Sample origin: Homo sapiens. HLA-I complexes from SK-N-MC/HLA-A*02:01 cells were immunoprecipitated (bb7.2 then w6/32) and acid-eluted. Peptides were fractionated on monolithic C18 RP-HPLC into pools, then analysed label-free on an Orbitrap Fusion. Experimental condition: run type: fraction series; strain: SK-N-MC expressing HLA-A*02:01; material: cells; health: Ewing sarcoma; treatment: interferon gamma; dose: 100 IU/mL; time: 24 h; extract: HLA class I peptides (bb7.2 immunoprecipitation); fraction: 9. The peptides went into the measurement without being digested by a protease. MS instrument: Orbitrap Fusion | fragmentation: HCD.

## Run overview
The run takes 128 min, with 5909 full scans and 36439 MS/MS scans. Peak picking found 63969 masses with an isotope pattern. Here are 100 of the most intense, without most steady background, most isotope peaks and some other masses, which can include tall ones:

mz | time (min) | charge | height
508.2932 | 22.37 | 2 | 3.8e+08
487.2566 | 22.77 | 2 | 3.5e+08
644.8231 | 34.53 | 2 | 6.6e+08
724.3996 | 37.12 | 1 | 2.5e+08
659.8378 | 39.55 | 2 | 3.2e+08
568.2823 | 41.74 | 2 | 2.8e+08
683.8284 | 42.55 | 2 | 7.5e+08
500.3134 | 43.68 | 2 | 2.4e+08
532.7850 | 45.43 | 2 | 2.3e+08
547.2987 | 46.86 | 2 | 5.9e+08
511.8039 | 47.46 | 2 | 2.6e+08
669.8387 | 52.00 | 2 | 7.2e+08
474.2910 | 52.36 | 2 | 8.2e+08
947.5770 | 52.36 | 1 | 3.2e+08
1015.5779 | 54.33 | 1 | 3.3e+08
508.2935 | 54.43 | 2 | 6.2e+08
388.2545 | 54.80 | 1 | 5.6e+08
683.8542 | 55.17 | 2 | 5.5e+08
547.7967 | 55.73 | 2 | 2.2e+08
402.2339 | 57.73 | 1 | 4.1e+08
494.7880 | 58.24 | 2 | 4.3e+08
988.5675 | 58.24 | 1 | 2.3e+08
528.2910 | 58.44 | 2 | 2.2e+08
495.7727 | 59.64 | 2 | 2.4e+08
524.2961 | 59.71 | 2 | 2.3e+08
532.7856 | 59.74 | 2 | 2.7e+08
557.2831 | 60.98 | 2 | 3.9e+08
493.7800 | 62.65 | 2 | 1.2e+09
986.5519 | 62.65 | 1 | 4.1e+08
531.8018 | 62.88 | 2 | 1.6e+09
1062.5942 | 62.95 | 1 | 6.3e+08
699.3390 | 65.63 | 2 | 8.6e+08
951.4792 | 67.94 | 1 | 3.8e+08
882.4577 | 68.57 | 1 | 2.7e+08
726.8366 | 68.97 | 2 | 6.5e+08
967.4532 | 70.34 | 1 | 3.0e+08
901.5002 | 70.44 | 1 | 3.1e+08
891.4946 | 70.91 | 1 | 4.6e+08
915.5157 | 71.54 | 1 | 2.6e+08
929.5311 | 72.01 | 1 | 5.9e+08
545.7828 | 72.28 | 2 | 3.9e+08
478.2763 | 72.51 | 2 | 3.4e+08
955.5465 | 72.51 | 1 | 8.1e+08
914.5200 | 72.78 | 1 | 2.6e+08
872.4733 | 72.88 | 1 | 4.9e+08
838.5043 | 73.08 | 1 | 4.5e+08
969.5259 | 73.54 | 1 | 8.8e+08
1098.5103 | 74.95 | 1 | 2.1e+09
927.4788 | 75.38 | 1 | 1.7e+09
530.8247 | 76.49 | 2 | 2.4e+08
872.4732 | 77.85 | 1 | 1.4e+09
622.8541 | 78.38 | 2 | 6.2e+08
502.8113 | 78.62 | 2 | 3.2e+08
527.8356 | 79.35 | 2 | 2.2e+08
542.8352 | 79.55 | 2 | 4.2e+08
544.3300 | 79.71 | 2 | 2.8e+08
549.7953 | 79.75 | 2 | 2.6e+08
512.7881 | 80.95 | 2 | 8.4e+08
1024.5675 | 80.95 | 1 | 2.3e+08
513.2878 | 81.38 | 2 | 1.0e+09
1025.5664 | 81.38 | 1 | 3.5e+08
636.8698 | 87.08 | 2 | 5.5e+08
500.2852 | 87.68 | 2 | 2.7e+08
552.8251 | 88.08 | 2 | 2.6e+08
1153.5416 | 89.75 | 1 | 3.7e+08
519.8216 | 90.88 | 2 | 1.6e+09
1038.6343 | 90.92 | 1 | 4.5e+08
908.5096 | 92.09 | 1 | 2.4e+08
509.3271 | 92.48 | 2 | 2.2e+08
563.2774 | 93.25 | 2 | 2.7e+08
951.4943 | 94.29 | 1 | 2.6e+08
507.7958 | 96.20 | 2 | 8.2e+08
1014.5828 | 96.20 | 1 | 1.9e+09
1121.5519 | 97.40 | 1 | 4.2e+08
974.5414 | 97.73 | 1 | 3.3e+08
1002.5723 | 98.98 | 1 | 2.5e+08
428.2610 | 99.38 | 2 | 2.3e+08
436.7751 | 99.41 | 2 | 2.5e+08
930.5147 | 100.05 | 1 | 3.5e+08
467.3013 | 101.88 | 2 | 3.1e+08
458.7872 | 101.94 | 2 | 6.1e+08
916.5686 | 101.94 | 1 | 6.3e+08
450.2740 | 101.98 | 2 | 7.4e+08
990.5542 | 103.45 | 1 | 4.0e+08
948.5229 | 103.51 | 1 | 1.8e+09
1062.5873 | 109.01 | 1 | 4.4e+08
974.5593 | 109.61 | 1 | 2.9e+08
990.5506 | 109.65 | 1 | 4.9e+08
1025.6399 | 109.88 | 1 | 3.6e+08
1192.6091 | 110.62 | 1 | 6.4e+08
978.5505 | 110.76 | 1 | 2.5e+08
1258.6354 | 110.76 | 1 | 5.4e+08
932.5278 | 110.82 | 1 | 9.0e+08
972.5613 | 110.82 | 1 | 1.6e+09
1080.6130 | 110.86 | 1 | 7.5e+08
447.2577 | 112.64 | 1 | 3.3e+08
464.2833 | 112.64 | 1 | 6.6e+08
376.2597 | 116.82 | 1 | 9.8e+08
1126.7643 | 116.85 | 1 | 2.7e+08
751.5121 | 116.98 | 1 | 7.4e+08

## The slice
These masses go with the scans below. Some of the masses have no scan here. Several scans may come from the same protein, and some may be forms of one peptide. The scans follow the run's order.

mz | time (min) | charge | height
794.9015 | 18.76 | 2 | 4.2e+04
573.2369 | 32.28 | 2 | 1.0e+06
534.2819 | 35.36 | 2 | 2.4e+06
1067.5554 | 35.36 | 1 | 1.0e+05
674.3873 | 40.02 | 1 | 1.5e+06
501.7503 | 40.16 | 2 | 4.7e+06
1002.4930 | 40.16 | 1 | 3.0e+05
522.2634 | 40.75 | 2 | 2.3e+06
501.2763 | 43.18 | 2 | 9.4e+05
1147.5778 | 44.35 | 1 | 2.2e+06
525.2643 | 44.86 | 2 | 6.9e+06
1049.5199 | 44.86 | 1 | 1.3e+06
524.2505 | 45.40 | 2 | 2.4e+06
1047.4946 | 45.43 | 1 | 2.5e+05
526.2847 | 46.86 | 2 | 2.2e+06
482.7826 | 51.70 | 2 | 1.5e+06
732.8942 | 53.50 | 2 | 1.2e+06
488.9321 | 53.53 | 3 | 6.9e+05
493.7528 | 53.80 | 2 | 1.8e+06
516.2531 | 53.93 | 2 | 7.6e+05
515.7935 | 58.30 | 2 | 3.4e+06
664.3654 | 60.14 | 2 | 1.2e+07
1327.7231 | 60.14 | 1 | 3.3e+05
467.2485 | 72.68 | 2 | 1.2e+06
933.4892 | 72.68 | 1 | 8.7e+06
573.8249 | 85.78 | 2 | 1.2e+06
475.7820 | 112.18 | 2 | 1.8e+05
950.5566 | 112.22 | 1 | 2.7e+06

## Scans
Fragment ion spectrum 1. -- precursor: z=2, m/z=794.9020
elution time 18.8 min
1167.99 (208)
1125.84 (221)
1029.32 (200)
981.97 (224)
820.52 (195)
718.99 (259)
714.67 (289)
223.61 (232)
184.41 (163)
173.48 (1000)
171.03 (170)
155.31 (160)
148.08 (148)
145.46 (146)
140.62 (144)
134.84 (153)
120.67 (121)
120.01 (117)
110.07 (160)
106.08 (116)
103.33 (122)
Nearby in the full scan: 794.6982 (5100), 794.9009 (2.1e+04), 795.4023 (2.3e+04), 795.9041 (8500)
Candidates: no reliable match

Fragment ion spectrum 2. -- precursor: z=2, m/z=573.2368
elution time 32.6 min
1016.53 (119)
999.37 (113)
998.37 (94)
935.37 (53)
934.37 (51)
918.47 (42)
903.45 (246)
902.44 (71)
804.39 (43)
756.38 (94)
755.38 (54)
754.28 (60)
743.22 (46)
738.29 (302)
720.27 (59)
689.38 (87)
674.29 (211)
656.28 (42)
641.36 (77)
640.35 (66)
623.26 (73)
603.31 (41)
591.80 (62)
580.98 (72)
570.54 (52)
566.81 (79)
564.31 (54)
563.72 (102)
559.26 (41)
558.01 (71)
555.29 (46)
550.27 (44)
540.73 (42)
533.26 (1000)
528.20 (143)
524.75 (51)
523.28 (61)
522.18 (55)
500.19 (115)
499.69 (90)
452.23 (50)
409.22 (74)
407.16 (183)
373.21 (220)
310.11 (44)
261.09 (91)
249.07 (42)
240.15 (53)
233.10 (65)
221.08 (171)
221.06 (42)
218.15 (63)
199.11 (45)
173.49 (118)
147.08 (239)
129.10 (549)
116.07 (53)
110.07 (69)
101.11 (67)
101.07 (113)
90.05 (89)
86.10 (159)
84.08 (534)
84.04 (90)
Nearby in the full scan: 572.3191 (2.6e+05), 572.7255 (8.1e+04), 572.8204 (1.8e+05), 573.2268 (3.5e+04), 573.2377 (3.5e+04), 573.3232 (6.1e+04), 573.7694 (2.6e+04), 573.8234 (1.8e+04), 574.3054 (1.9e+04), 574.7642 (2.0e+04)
Candidates: not identified

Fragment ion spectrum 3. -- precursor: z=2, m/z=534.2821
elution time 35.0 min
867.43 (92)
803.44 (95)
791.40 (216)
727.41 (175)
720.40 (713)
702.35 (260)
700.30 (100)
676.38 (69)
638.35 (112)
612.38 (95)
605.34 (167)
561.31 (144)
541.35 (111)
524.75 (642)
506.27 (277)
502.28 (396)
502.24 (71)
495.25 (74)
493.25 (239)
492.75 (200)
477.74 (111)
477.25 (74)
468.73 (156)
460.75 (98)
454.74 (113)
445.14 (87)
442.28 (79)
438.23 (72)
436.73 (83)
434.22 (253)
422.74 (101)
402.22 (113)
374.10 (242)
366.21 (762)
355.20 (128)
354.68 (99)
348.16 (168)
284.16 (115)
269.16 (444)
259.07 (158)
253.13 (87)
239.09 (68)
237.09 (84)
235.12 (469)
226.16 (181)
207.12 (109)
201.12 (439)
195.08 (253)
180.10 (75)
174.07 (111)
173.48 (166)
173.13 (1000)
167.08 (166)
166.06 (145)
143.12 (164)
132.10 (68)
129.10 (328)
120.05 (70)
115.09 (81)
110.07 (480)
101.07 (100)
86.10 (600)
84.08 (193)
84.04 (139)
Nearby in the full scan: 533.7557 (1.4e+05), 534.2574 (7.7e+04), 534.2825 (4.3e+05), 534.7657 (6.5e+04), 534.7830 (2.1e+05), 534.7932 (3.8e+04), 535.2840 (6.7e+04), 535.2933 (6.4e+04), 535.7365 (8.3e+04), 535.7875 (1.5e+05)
Candidates: {"SLM(ox)PKEPHI": 0.99}
Interpreted peaks: a(2) = 173.13, y(3) = 366.21, y(6) = 720.40, imm. L/I = 86.10, imm. H = 110.07, int(PH) = 235.12, y(2) = 269.16, b(2) = 201.12, precursor-CH4SO 2+ = 502.28, b(6) = 702.35, y(7) 2+ = 434.22, imm. K-NH3 = 84.08, int(PK) = 226.16, b(3) = 348.16, y(5)-H2O = 605.34, b(8) 2+ = 468.73, imm. E-H2O = 84.04, int(PKE) = 355.20, b(3)-CH4SO = 284.16, y(7)-CH4SO 2+ = 402.22, b(6)-CH4SO = 638.35, int(PH-CO) = 207.12, y(7)-CH4SO = 803.44, y(7) = 867.43, y(4) = 495.25, y(4)-H2O = 477.25, int(M(ox)PKE) = 502.24, y(1) = 132.10

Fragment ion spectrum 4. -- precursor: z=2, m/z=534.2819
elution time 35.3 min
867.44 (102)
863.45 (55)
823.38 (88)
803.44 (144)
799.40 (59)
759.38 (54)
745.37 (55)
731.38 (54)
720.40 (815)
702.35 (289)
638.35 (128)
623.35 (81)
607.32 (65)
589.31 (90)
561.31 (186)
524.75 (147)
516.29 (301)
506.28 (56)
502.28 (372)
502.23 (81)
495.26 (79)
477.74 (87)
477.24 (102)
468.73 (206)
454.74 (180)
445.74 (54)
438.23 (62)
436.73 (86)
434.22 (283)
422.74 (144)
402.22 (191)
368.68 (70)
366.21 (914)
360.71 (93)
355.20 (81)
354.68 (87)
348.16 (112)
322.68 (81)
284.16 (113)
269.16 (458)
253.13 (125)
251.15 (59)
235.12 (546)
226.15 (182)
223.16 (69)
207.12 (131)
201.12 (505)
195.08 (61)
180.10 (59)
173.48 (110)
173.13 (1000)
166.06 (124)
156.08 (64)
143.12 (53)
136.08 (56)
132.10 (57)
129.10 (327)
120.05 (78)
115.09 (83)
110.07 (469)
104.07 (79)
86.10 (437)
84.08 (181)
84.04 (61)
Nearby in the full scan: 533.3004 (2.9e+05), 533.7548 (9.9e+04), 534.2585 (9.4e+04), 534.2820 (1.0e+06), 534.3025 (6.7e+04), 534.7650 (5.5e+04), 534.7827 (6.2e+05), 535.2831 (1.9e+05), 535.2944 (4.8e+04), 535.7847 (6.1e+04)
The same precursor as scan 3 and at about the same time. Recurring here: scan 3's b(8) 2+, y(1), y(2), y(3), y(4), y(6), y(7) and y(7) 2+.
Candidates: {"SLM(ox)PKEPHI": 0.99}
Interpreted peaks: a(2) = 173.13, y(3) = 366.21, y(6) = 720.40, int(PH) = 235.12, b(2) = 201.12, imm. H = 110.07, y(2) = 269.16, imm. L/I = 86.10, precursor-CH4SO 2+ = 502.28, b(6) = 702.35, y(7) 2+ = 434.22, b(8) 2+ = 468.73, y(7)-CH4SO 2+ = 402.22, int(PK) = 226.15, imm. K-NH3 = 84.08, y(7)-CH4SO = 803.44, int(PH-CO) = 207.12, b(6)-CH4SO = 638.35, b(3)-CH4SO = 284.16, b(3) = 348.16, y(4)-H2O = 477.24, y(7) = 867.44, y(6) 2+ = 360.71, int(PKEPH) = 589.31, y(5) = 623.35, int(PKE) = 355.20, int(M(ox)PKE) = 502.23, y(4) = 495.26, imm. E-H2O = 84.04, b(7) = 799.40, y(2)-H2O = 251.15, y(1) = 132.10

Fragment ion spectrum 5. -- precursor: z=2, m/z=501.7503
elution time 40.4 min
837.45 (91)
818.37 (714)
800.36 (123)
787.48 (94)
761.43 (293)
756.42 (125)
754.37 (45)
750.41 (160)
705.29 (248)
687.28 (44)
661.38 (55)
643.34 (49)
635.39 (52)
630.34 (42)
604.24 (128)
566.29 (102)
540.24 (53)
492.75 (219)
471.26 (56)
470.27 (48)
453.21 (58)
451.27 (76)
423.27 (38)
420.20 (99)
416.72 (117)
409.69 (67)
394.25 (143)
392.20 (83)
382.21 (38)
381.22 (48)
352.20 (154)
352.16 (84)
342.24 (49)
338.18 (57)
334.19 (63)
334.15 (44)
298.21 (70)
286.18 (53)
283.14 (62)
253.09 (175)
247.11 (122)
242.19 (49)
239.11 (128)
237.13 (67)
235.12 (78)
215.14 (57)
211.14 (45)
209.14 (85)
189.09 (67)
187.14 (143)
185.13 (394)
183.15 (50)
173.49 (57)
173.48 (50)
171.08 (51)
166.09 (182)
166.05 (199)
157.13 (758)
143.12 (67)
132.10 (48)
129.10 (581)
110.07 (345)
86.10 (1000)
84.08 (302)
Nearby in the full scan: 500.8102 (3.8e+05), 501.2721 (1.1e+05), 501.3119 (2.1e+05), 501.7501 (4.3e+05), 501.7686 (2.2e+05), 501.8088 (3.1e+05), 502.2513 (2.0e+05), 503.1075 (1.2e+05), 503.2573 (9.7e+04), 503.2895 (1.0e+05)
Candidates: {"ALLTHVDSM(ox)": 0.99}
Interpreted peaks: imm. L/I = 86.10, a(2) = 157.13, y(7) = 818.37, b(2) = 185.13, imm. H = 110.07, y(6) = 705.29, precursor-H2O 2+ = 492.75, y(1) = 166.05, y(2) = 253.09, b(7) = 750.41, int(LTH) = 352.20, int(LT-CO) = 187.14, y(5) = 604.24, int(TH) = 239.11, y(7)-H2O = 800.36, b(8) = 837.45, int(HV-CO) = 209.14, int(HVD) = 352.16, int(LTHV) = 451.27, b(3) = 298.21, y(2)-CH4SO = 189.09, y(7) 2+ = 409.69, int(HV) = 237.13, int(LTH-H2O) = 334.19, int(THVD) = 453.21, int(LT) = 215.14, int(THV) = 338.18, y(5)-CH4SO = 540.24, b(6) = 635.39, y(7)-CH4SO = 754.37, y(6)-H2O = 687.28

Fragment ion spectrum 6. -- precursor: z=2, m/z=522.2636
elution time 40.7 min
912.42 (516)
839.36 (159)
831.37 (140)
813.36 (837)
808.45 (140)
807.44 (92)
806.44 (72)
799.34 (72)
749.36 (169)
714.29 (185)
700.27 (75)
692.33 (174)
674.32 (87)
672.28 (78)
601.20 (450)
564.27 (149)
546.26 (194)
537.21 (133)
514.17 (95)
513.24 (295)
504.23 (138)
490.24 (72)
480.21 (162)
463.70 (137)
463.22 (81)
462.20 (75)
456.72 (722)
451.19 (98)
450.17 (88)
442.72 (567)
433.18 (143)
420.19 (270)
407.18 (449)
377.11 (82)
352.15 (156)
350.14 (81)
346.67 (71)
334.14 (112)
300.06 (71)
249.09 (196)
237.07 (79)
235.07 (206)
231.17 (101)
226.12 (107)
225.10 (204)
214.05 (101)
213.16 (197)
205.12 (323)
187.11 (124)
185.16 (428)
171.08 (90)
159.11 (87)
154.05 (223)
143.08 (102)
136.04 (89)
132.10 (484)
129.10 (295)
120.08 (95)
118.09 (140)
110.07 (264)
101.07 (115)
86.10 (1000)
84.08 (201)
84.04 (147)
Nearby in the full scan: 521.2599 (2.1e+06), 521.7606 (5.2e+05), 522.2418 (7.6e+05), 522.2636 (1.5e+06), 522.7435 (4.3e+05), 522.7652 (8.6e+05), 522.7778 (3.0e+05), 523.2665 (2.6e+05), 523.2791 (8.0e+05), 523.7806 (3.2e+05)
Candidates: {"VLSHM(ox)NDVL": 0.90}
Interpreted peaks: imm. L/I = 86.10, b(7) = 813.36, b(8) 2+ = 456.72, b(8) = 912.42, y(1) = 132.10, b(7) 2+ = 407.18, a(2) = 185.16, imm. H = 110.07, b(2) = 213.16, b(7)-CH4SO = 749.36, y(7) = 831.37, y(2) = 231.17, int(HM(ox)ND) = 514.17, int(M(ox)ND) = 377.11

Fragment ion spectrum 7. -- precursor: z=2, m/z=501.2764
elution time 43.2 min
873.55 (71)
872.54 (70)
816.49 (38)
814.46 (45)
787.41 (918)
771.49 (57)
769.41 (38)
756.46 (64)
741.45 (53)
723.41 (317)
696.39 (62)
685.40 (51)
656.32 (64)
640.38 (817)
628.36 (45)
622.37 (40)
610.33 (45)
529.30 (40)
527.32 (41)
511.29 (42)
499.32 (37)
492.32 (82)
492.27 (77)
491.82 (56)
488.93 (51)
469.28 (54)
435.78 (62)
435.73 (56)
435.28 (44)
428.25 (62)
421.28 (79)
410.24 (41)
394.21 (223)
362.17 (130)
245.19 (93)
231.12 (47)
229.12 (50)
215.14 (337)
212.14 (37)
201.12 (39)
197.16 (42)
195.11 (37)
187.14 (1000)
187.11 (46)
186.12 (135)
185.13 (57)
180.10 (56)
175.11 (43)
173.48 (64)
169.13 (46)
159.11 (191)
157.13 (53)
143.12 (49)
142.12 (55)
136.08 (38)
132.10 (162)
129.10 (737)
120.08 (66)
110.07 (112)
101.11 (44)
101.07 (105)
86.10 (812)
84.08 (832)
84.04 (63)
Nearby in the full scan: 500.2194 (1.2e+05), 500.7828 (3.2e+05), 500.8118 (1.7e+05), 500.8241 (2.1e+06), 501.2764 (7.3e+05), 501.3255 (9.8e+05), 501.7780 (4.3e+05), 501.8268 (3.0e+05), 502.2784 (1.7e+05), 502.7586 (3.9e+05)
Candidates: {"TIM(ox)PRGPTL": 0.98}
Interpreted peaks: a(2) = 187.14, y(7) = 787.41, y(6) = 640.38, imm. L/I = 86.10, b(2) = 215.14, y(7)-CH4SO = 723.41, y(7) 2+ = 394.21, y(1) = 132.10, b(3) = 362.17, precursor-H2O 2+ = 492.27, b(8) 2+ = 435.73, precursor-CH4SO 2+ = 469.28, y(6)-H2O = 622.37, b(7) = 769.41

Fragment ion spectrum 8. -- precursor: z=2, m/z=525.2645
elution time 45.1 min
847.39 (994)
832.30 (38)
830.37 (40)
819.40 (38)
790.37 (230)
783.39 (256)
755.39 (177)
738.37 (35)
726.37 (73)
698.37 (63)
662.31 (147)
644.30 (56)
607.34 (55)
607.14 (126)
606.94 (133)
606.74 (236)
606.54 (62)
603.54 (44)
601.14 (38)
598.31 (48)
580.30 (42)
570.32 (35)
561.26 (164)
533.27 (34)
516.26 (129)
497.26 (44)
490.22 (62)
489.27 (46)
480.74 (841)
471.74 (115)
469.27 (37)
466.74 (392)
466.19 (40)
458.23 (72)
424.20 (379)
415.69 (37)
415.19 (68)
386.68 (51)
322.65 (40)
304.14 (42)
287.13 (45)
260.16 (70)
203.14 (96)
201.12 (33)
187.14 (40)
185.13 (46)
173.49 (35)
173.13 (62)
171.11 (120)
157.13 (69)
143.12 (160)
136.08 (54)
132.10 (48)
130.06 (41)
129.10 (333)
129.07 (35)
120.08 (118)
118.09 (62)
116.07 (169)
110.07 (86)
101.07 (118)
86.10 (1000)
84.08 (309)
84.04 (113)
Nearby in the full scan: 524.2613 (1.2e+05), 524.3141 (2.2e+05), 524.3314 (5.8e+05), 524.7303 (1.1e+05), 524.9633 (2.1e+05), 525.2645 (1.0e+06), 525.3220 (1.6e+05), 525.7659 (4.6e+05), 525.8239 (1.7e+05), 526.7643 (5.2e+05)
Candidates: {"RM(ox)WATQGLA": 0.99}
Interpreted peaks: imm. L/I = 86.10, b(7) = 847.39, b(8) 2+ = 480.74, b(7) 2+ = 424.20, b(7)-CH4SO = 783.39, b(6) = 790.37, b(4) = 561.26, int(GL-CO) = 143.12, b(5) = 662.31, precursor-H2O 2+ = 516.26, int(GL) = 171.11, imm. Q = 101.07, b(8)-H2O 2+ = 471.74, imm. Q-NH3 = 84.04, y(2) = 203.14, b(6)-CH4SO = 726.37, y(3) = 260.16, b(7)-H2O 2+ = 415.19, b(3) = 490.22, b(5)-H2O = 644.30, b(6)-H2O 2+ = 386.68, b(5)-CH4SO = 598.31, y(5) = 489.27, y(2)-H2O = 185.13, int(TQG) = 287.13, b(4)-CH4SO = 497.26, b(2) = 304.14, b(5)-H2O 2+ = 322.65, b(7)-NH3 = 830.37, a(7) = 819.40, b(7)-NH3 2+ = 415.69, a(4) = 533.27

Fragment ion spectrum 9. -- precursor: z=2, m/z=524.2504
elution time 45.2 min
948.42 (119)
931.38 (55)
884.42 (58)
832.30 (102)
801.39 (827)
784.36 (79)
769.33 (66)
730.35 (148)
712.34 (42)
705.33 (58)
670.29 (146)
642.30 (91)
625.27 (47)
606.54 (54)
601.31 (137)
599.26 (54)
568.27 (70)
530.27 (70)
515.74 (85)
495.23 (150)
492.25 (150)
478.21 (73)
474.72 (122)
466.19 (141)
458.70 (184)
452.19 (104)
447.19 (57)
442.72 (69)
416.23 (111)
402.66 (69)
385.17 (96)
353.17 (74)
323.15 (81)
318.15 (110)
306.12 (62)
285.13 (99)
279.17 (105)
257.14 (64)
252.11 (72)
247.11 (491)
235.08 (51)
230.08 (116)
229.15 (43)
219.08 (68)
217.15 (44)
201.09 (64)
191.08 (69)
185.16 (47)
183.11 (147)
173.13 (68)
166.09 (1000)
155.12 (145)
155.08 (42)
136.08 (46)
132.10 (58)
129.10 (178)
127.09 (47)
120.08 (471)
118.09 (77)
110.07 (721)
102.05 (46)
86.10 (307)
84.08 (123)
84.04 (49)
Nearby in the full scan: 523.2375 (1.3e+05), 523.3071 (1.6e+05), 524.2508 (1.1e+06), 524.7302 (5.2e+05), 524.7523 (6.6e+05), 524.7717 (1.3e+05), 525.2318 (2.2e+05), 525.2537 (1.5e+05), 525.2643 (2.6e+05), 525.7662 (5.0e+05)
Candidates: {"VM(ox)AEANHFI": 0.99}
Interpreted peaks: y(7) = 801.39, imm. H = 110.07, b(2) = 247.11, imm. F = 120.08, imm. L/I = 86.10, b(8) 2+ = 458.70, precursor-CH4SO 2+ = 492.25, y(6) = 730.35, b(2)-CH4SO = 183.11, y(5) = 601.31, y(8) 2+ = 474.72, y(8) = 948.42, y(3) = 416.23, b(3) = 318.15, y(2) = 279.17, int(EANH) = 452.19, int(HF) = 285.13, b(7) 2+ = 385.17, precursor-NH3 2+ = 515.74, int(ANH) = 323.15, y(7)-NH3 = 784.36, int(NH) = 252.11, y(4) = 530.27, b(6)-CH4SO = 568.27, int(M(ox)A-CO) = 191.08, y(8)-CH4SO 2+ = 442.72, int(M(ox)A) = 219.08, b(7) = 769.33, int(HF-CO) = 257.14, int(AE) = 201.09, b(7)-CH4SO = 705.33, y(8)-CH4SO = 884.42, y(1) = 132.10, b(4) = 447.19, imm. E-H2O = 84.04, imm. E = 102.05, y(6)-H2O = 712.34

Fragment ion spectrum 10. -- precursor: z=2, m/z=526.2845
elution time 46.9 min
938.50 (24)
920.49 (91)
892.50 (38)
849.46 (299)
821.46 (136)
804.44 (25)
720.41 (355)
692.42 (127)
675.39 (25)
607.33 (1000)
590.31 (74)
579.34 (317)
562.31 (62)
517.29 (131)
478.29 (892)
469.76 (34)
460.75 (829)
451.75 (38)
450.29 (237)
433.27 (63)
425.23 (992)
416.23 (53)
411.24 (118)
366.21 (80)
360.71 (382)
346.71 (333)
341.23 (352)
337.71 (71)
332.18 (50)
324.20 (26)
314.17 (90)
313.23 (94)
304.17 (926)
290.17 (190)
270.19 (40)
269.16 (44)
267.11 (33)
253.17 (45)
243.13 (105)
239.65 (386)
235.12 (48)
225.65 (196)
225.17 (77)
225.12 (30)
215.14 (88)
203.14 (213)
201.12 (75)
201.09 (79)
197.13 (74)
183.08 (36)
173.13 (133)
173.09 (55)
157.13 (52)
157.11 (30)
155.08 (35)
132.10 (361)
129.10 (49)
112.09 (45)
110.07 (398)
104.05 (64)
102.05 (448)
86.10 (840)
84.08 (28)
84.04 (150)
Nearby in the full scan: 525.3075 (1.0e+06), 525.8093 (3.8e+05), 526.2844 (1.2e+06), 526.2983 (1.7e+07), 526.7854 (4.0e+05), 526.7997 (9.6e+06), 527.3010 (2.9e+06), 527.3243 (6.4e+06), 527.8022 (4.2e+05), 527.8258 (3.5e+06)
Relative to scan 4, this peptide measures about 15.99 Da lighter. Shared peaks include scan 4's b(2), y(1), y(2) and y(3).
Candidates: {"SLMPKEPHI": 0.90}
Interpreted peaks: a(3) = 304.17, imm. L/I = 86.10, imm. E = 102.05, imm. H = 110.07, y(1) = 132.10, imm. E-H2O = 84.04, a(2) = 173.13, y(3) = 366.21, b(2) = 201.12, imm. M = 104.05, y(2) = 269.16, imm. K-NH3 = 84.08
Likely also present: RLAHEIEAL, 2+, precursor 526.30. Ions: y(2) = 203.14, b(2) = 270.19, y(3) = 332.18, b(3) = 341.23, b(4) = 478.29, b(5) = 607.33, b(6) = 720.41, b(7) = 849.46, b(8) = 920.49

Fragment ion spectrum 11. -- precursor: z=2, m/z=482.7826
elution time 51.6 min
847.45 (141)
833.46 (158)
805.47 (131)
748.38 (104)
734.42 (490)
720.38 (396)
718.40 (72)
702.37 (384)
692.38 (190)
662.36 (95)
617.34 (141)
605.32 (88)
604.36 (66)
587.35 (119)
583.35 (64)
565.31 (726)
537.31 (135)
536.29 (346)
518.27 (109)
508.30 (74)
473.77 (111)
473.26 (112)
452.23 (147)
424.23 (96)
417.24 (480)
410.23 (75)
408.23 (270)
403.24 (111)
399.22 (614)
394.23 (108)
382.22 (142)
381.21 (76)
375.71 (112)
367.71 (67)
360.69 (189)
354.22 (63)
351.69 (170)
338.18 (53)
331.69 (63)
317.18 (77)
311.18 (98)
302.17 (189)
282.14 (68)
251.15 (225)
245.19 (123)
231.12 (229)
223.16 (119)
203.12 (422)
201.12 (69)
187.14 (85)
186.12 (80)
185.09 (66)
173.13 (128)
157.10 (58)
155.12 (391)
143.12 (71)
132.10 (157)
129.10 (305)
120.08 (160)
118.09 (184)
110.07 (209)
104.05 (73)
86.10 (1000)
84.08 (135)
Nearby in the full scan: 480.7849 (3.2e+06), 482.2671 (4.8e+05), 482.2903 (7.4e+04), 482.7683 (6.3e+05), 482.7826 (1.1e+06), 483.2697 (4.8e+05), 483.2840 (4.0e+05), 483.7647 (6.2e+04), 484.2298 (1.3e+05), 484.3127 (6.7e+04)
Candidates: {"GPRAPGPSLL": 0.90}
Interpreted peaks: imm. L/I = 86.10, b(9) 2+ = 417.24, b(8) = 720.38, b(8)-H2O = 702.37, b(6) = 536.29, b(9)-H2O 2+ = 408.23, a(8) = 692.38, b(8) 2+ = 360.69, b(8)-H2O 2+ = 351.69, b(9) = 833.46, y(1) = 132.10, b(4) = 382.22, a(9) = 805.47, y(2) = 245.19, b(3) = 311.18, b(7) 2+ = 317.18, a(6) = 508.30, y(6) = 583.35, a(4) = 354.22

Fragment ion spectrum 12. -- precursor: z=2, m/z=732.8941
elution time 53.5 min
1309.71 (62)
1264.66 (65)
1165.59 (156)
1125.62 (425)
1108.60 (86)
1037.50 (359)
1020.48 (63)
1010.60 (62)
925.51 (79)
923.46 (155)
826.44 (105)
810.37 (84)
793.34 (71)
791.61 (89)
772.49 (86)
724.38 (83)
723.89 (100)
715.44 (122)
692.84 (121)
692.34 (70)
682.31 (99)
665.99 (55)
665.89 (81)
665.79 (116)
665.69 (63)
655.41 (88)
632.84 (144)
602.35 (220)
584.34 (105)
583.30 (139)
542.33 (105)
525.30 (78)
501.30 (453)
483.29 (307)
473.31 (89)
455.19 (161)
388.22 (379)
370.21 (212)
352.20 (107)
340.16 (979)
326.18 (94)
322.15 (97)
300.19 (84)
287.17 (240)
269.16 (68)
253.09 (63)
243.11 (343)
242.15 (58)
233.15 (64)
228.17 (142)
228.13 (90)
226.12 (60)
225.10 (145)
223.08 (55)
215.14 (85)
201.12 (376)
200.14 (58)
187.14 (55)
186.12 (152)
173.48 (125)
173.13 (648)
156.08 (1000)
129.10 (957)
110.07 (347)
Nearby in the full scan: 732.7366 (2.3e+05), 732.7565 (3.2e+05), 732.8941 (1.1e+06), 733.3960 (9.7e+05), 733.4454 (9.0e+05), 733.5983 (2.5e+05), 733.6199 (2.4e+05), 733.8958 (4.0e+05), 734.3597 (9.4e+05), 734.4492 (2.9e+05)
Candidates: {"SIVKNLQNLDPSH": 0.99}
Interpreted peaks: y(1) = 156.08, y(3) = 340.16, a(2) = 173.13, b(10) = 1125.62, b(2) = 201.12, y(9) = 1037.50, imm. H = 110.07, y(2) = 243.11, y(4) = 455.19, y(10) = 1165.59, y(8) = 923.46, y(2)-H2O = 225.10, y(11) 2+ = 632.84, int(VK) = 228.17, y(10) 2+ = 583.30, b(5) = 542.33, precursor-H2O 2+ = 723.89, y(6) = 682.31, y(3)-H2O = 322.15, int(NL) = 228.13, b(6) = 655.41, b(10)-NH3 = 1108.60, b(3) = 300.19, y(7) = 810.37, precursor-NH3 2+ = 724.38, b(5)-NH3 = 525.30, y(7)-NH3 = 793.34, y(11) = 1264.66, y(9)-NH3 = 1020.48, b(12) = 1309.71, b(9) = 1010.60, int(LQ) = 242.15, int(NL-CO) = 200.14

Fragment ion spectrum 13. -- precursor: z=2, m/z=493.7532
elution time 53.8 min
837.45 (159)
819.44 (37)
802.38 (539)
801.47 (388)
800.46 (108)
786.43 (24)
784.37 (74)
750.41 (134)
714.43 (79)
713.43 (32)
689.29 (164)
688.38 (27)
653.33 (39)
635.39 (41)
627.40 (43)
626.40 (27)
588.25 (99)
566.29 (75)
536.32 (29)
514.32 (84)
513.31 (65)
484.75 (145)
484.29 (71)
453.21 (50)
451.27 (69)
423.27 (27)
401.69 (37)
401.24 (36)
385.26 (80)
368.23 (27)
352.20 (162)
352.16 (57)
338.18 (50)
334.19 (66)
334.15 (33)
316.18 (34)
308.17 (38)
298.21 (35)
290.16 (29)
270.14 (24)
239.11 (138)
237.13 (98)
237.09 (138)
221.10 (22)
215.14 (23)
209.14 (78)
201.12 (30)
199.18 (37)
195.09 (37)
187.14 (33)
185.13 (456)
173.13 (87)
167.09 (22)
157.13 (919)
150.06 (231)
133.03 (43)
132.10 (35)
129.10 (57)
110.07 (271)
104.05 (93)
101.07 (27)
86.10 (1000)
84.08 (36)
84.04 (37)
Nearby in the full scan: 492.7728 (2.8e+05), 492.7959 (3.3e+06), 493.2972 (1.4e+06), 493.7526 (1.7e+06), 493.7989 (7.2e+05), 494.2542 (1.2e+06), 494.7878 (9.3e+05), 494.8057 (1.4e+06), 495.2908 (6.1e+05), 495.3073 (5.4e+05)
Compared with scan 5, this peptide measures about 15.99 Da lighter. The peaks in common include that scan's b(2), b(3), b(6), b(7) and b(8). Shifted by that mass: scan 5's y(1) to 150.06, y(2) to 237.09, y(5) to 588.25, y(6) to 689.29, y(7) to 802.38.
Candidates: {"ALLTHVDSM": 0.99}
Interpreted peaks: imm. L/I = 86.10, a(2) = 157.13, y(7) = 802.38, b(2) = 185.13, imm. H = 110.07, y(1) = 150.06, y(6) = 689.29, int(LTH) = 352.20, b(8) = 837.45, precursor-H2O 2+ = 484.75, int(TH) = 239.11, y(2) = 237.09, b(7) = 750.41, y(5) = 588.25, int(HV) = 237.13, imm. M = 104.05, int(HV-CO) = 209.14, y(7)-H2O = 784.37, int(LTHV) = 451.27, int(LTH-H2O) = 334.19, int(HVD) = 352.16, int(THV) = 338.18, int(THVD) = 453.21, b(6) = 635.39, b(8)-H2O = 819.44, y(7) 2+ = 401.69, b(3) = 298.21, int(LT-CO) = 187.14, b(5) = 536.32, int(LT) = 215.14, int(TH-H2O) = 221.10
Likely also present: ALSSIQPRL, 2+, precursor 492.80. Ions: y(1) = 132.10, y(3) = 385.26, y(4) = 513.31, y(5) = 626.40, y(6) = 713.43, y(7) = 800.46

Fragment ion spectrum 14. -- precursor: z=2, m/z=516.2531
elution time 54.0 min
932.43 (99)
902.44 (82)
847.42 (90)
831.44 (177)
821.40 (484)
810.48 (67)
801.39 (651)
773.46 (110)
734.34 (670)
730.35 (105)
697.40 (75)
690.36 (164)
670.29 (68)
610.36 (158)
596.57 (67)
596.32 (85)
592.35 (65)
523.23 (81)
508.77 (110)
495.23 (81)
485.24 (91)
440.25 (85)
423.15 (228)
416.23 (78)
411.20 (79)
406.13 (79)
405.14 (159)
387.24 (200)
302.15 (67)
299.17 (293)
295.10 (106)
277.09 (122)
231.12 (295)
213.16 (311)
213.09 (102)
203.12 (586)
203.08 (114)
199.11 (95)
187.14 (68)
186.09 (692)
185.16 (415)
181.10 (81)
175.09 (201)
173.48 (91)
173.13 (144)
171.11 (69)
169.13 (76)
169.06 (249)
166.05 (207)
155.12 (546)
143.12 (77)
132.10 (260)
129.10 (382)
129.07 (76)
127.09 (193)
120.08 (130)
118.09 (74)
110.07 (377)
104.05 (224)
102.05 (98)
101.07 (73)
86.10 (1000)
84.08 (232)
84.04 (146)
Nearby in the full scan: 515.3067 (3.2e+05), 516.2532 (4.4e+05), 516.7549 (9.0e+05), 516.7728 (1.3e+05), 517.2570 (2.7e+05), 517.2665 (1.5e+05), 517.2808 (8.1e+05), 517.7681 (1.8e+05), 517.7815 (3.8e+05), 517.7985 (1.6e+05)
Against scan 9, this peptide measures about 15.99 Da lighter. The peaks in common include scan 9's y(1), y(3), y(6) and y(7). Moved by the same mass: scan 9's b(2) to 231.12, b(3) to 302.15, y(8) to 932.43.
Candidates: {"VMAEANHFI": 0.99}
Interpreted peaks: imm. L/I = 86.10, y(7) = 801.39, a(2) = 203.12, imm. H = 110.07, b(2) = 231.12, y(1) = 132.10, imm. M = 104.05, imm. E-H2O = 84.04, imm. F = 120.08, y(6) = 730.35, y(8) = 932.43, imm. E = 102.05, y(3) = 416.23, b(3) = 302.15
Likely also present: GQLPTIQEM(ox), 2+, precursor 516.75. Ions: y(1) = 166.05, b(2) = 186.09, y(2) = 295.10, b(3) = 299.17, y(3) = 423.15, b(6) = 610.36, y(6) = 734.34, y(7) = 847.42

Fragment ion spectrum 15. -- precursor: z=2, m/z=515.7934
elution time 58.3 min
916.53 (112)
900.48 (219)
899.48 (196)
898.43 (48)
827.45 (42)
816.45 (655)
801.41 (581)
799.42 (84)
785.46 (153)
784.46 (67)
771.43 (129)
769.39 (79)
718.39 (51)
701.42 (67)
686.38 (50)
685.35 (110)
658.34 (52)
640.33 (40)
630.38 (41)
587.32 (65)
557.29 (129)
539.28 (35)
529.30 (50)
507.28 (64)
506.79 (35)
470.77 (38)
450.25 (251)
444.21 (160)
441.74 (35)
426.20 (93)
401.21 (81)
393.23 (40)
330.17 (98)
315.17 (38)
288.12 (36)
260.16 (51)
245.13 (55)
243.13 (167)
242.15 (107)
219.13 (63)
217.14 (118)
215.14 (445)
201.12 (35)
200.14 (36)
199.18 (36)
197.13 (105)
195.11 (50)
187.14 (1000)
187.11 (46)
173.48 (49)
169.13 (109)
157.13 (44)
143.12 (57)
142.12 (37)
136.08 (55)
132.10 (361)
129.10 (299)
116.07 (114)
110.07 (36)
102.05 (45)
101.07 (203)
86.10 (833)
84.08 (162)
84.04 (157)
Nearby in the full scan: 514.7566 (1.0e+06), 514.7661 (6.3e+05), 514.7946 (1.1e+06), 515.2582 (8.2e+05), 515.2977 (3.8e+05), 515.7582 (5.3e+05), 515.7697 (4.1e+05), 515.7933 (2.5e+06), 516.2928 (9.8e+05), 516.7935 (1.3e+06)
Candidates: {"TLDAKEIQI": 0.99}
Interpreted peaks: a(2) = 187.14, imm. L/I = 86.10, y(7) = 816.45, b(2) = 215.14, y(1) = 132.10, b(8) 2+ = 450.25, b(8) isotope = 900.48, imm. Q = 101.07, b(8) = 899.48, y(2)-NH3 = 243.13, imm. K-NH3 = 84.08, int(DAKE) = 444.21, imm. E-H2O = 84.04, b(7) = 771.43, y(2)-H2O = 242.15, b(2)-H2O = 197.13, b(3) = 330.17, y(7)-NH3 = 799.42, b(4) = 401.21, y(6) = 701.42, precursor-NH3 2+ = 507.28, b(6) = 658.34, y(2) = 260.16, b(5) = 529.30, imm. E = 102.05, y(5) = 630.38, b(6)-H2O = 640.33, int(DAK) = 315.17, int(AK) = 200.14, b(8)-NH3 2+ = 441.74, precursor-H2O 2+ = 506.79

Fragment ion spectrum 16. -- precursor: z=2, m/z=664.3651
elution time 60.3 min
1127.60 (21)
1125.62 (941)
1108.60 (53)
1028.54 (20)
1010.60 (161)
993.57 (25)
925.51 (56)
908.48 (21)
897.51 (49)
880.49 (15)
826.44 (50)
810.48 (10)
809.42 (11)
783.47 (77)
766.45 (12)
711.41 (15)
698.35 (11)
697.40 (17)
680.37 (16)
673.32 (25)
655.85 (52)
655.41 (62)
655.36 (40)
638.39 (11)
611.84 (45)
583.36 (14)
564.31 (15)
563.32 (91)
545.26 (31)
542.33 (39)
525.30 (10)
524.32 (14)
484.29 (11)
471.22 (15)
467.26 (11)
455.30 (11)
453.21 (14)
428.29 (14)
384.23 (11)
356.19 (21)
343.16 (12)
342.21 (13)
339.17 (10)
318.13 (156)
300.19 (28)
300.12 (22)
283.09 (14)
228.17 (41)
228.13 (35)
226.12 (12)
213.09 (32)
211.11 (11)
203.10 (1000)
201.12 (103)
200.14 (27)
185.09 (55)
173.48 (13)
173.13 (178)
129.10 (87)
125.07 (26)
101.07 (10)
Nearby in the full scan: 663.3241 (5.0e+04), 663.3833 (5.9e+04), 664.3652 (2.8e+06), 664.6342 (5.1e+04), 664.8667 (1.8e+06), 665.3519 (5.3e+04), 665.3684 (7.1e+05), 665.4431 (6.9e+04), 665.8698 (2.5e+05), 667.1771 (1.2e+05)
Against scan 12, the neutral mass is about 137.06 Da lighter. Shared peaks include that scan's b(2), b(3), b(5), b(6), b(9) and b(10). Moved by the same mass: that scan's y(3) to 203.10 (y(2) here), y(4) to 318.13 (y(3) here), y(6) to 545.26 (y(5) here), y(7) to 673.32 (y(6) here), y(10) to 1028.54 (y(9) here).
Candidates: {"SIVKNLQNLDPS": 0.99}
Interpreted peaks: y(2) = 203.10, b(10) = 1125.62, a(2) = 173.13, b(9) = 1010.60, y(3) = 318.13, b(2) = 201.12, b(10) 2+ = 563.32, b(7) = 783.47, b(6) = 655.41, y(2)-H2O = 185.09, b(10)-NH3 = 1108.60, precursor-NH3 2+ = 655.85, b(8) = 897.51, b(11) 2+ = 611.84, int(VK) = 228.17, precursor-H2O 2+ = 655.36, b(5) = 542.33, int(NL) = 228.13, int(DP) = 213.09, y(5) = 545.26, b(3) = 300.19, int(NL-CO) = 200.14, b(9)-NH3 = 993.57, y(6) = 673.32, y(3)-H2O = 300.12, int(NLQ) = 356.19, y(10) = 1127.60, y(9) = 1028.54, y(10) 2+ = 564.31, b(8)-NH3 = 880.49, int(QNLD) = 471.22, b(4) = 428.29, b(5)-H2O = 524.32, int(VKN) = 342.21, int(NLD) = 343.16, b(7)-NH3 = 766.45, int(IVKN) = 455.30, b(6)-NH3 = 638.39, int(KNLQ) = 484.29, imm. Q = 101.07, b(5)-NH3 = 525.30

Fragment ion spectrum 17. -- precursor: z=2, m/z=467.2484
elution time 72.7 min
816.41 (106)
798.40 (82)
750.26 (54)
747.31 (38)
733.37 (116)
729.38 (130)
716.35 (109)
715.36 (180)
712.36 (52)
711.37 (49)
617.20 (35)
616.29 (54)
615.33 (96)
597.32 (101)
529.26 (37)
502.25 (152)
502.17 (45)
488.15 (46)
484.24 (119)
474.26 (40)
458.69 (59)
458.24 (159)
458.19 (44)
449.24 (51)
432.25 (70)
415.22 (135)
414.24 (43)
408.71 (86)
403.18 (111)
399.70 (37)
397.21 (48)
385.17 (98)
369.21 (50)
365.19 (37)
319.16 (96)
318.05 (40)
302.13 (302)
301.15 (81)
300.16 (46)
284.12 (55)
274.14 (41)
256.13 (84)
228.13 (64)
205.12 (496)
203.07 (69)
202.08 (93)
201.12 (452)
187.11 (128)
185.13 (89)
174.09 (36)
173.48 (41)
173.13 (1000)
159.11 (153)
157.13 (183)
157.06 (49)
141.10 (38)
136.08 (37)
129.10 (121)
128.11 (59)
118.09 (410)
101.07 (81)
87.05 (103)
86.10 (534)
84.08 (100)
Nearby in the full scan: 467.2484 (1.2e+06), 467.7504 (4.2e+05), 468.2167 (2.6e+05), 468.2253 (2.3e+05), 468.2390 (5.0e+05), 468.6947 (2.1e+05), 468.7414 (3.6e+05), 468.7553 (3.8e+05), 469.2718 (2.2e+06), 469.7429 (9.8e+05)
Candidates: {"TVSDVLNSV": 0.99}
Interpreted peaks: a(2) = 173.13, imm. L/I = 86.10, y(2) = 205.12, b(2) = 201.12, y(1) = 118.09, y(3)-NH3 = 302.13, y(7)-H2O = 715.36, precursor-H2O 2+ = 458.24, b(5) = 502.25, y(4)-NH3 = 415.22, b(7) = 729.38, y(2)-H2O = 187.11, b(5)-H2O = 484.24, y(7) = 733.37, b(4) = 403.18, y(7)-NH3 = 716.35, b(8) = 816.41, imm. N = 87.05, b(6)-H2O = 597.32, b(4)-H2O = 385.17, b(6) = 615.33, y(3) = 319.16, int(NS) = 202.08, b(8)-H2O = 798.40, y(3)-H2O = 301.15, y(4) = 432.25, int(SD) = 203.07, int(LN) = 228.13, b(7)-NH3 = 712.36, b(7)-H2O = 711.37, y(4)-H2O = 414.24, a(5) = 474.26, int(NS-CO) = 174.09

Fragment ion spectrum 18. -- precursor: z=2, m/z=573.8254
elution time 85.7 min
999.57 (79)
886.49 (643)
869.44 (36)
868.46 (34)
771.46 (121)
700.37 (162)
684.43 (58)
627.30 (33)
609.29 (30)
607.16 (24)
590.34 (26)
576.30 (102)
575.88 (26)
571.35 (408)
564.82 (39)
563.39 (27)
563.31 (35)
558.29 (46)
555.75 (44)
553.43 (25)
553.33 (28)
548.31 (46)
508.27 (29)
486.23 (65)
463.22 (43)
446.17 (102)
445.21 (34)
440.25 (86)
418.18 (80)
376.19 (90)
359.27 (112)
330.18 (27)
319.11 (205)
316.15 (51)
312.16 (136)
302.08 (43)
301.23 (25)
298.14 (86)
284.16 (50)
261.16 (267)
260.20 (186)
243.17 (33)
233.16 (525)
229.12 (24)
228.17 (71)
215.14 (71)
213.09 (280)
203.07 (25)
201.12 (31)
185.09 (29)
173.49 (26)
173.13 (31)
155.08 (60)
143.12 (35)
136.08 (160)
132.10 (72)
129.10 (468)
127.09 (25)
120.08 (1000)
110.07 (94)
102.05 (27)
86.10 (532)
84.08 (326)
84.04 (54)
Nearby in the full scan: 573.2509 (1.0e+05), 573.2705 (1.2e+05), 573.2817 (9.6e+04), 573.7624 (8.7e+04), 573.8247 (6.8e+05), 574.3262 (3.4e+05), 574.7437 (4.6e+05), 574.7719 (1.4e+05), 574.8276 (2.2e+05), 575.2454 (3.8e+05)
Candidates: {"FLDSLPDVKI": 0.99}
Interpreted peaks: imm. F = 120.08, y(8) = 886.49, imm. L/I = 86.10, a(2) = 233.16, y(5) = 571.35, imm. K-NH3 = 84.08, int(PD) = 213.09, b(2) = 261.16, y(2) = 260.20, int(PDV) = 312.16, y(7) = 771.46, y(3) = 359.27, b(5) = 576.30, b(3) = 376.19, int(PDVK) = 440.25, int(LDS-H2O) = 298.14, y(9) = 999.57, y(1) = 132.10, int(VK) = 228.17, y(6) = 684.43, int(LDS) = 316.15, b(5)-H2O = 558.29, a(5) = 548.31, b(4) = 463.22, precursor-H2O 2+ = 564.82, b(8)-H2O = 869.44, b(4)-H2O = 445.21, y(2)-NH3 = 243.17, int(SL-CO) = 173.13, int(SL) = 201.12, int(PD-CO) = 185.09, b(9) 2+ = 508.27, y(5)-H2O = 553.33, int(DS) = 203.07, int(LD) = 229.12

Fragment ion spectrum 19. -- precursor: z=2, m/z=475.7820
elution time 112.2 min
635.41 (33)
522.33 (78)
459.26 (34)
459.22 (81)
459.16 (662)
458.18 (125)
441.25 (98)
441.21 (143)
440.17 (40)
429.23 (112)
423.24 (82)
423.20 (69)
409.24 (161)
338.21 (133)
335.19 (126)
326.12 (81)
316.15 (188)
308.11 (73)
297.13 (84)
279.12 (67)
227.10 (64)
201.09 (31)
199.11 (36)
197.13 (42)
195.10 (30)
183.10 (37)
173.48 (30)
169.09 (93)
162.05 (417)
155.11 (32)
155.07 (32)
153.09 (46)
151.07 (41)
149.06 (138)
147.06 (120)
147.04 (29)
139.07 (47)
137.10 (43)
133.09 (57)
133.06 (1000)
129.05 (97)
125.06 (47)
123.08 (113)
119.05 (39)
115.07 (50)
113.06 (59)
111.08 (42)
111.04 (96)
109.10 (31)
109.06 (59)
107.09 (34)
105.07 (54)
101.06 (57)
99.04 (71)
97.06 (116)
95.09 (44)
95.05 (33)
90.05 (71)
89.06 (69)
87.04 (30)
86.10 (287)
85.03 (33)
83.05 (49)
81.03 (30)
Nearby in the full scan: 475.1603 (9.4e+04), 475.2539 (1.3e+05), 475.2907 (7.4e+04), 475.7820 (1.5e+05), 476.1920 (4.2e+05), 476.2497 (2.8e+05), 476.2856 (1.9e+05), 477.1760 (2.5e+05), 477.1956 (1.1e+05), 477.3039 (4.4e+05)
Candidates: {"(pyro)-QLLAILPEA": 0.99}
Interpreted peaks: imm. L/I = 86.10, y(3) = 316.15, b(4) = 409.24, b(3) = 338.21, y(4) = 429.23, b(5) = 522.33, y(1) = 90.05, a(2) = 197.13, b(6) = 635.41, y(2)-H2O = 201.09

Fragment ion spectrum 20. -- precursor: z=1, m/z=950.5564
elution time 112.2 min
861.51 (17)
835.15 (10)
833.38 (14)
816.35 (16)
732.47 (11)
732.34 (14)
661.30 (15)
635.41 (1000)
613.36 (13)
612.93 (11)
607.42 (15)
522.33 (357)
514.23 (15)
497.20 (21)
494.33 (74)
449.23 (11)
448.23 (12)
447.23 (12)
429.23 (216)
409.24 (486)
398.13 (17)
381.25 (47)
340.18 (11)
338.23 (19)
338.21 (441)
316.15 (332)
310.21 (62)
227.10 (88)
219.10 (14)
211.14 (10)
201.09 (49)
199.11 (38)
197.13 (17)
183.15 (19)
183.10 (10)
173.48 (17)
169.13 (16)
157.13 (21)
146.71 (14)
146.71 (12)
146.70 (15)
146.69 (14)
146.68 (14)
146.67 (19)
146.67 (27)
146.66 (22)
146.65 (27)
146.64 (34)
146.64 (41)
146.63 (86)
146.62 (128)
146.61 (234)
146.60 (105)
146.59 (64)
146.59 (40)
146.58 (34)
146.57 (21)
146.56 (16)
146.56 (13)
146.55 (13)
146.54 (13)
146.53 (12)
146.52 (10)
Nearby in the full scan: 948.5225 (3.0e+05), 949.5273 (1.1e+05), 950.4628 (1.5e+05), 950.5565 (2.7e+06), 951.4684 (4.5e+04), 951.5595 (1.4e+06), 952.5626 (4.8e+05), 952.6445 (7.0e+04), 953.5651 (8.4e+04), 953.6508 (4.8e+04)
Same neutral mass as scan 19, in a different charge state and at about the same time. Recurring here: scan 19's b(3), b(4), b(5), b(6), y(3) and y(4).
Candidates: {"(pyro)-QLLAILPEA": 0.99}
Interpreted peaks: b(6) = 635.41, b(4) = 409.24, b(3) = 338.21, b(5) = 522.33, y(3) = 316.15, y(4) = 429.23, int(PE) = 227.10, a(5) = 494.33, a(3) = 310.21, y(2)-H2O = 201.09, a(4) = 381.25, int(PE-CO) = 199.11, int(LP-CO) = 183.15, a(2) = 197.13, b(8) = 861.51, a(6) = 607.42, y(2) = 219.10, y(6) = 613.36, int(LPE) = 340.18, b(7) = 732.47, int(LP) = 211.14

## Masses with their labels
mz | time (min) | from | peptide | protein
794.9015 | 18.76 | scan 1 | not assigned | -
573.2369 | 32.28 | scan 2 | not assigned | -
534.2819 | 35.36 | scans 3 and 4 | SLM(ox)PKEPHI | SUPT16H
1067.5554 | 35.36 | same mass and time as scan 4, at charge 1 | SLM(ox)PKEPHI | SUPT16H
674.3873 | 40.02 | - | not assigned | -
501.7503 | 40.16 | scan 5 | ALLTHVDSM(ox) | IFI44
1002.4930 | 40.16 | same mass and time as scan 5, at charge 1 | ALLTHVDSM(ox) | IFI44
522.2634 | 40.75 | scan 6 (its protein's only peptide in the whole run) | VLSHM(ox)NDVL | RNF8 (rests on one peptide)
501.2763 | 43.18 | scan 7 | TIM(ox)PRGPTL | YME1L1
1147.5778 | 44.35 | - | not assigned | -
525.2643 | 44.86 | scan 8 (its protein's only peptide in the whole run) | RM(ox)WATQGLA | MANF (rests on one peptide)
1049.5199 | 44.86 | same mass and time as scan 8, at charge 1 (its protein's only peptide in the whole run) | RM(ox)WATQGLA | MANF (rests on one peptide)
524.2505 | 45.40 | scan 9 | VM(ox)AEANHFI | OGT
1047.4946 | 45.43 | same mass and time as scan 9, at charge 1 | VM(ox)AEANHFI | OGT
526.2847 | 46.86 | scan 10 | SLMPKEPHI | SUPT16H
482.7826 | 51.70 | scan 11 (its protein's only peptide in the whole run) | GPRAPGPSLL | NME4 (rests on one peptide)
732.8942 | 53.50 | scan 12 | SIVKNLQNLDPSH | CCK
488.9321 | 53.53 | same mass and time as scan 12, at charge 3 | SIVKNLQNLDPSH | CCK
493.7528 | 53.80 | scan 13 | ALLTHVDSM | IFI44
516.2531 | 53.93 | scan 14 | VMAEANHFI | OGT
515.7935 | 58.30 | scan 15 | TLDAKEIQI | YME1L1
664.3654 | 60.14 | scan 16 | SIVKNLQNLDPS | CCK
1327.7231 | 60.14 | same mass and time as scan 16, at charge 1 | SIVKNLQNLDPS | CCK
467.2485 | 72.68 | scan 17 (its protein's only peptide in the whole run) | TVSDVLNSV | COG2 (rests on one peptide)
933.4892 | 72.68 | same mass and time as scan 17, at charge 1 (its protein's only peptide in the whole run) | TVSDVLNSV | COG2 (rests on one peptide)
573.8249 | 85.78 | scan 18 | FLDSLPDVKI | OGT
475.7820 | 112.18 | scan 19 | (pyro)-QLLAILPEA | SCAND1
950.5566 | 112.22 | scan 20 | (pyro)-QLLAILPEA | SCAND1

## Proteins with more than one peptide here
- Scans 7 and 15: 2 peptides of ATP-dependent zinc metalloprotease YME1L1 (YME1L1, Q96TA2). These scans cover residues 620-628 and 755-763 of its 773 residues.
- Scans 9, 14 and 18: 2 peptides of UDP-N-acetylglucosamine--peptide N-acetylglucosaminyltransferase 110 kDa subunit (OGT, O15294). These scans cover residues 605-613 and 744-753 of its 1046 residues.
- Scans 12 and 16: 2 peptides of Cholecystokinin (CCK, P06307). These scans cover residues 78-90 of its 115 residues.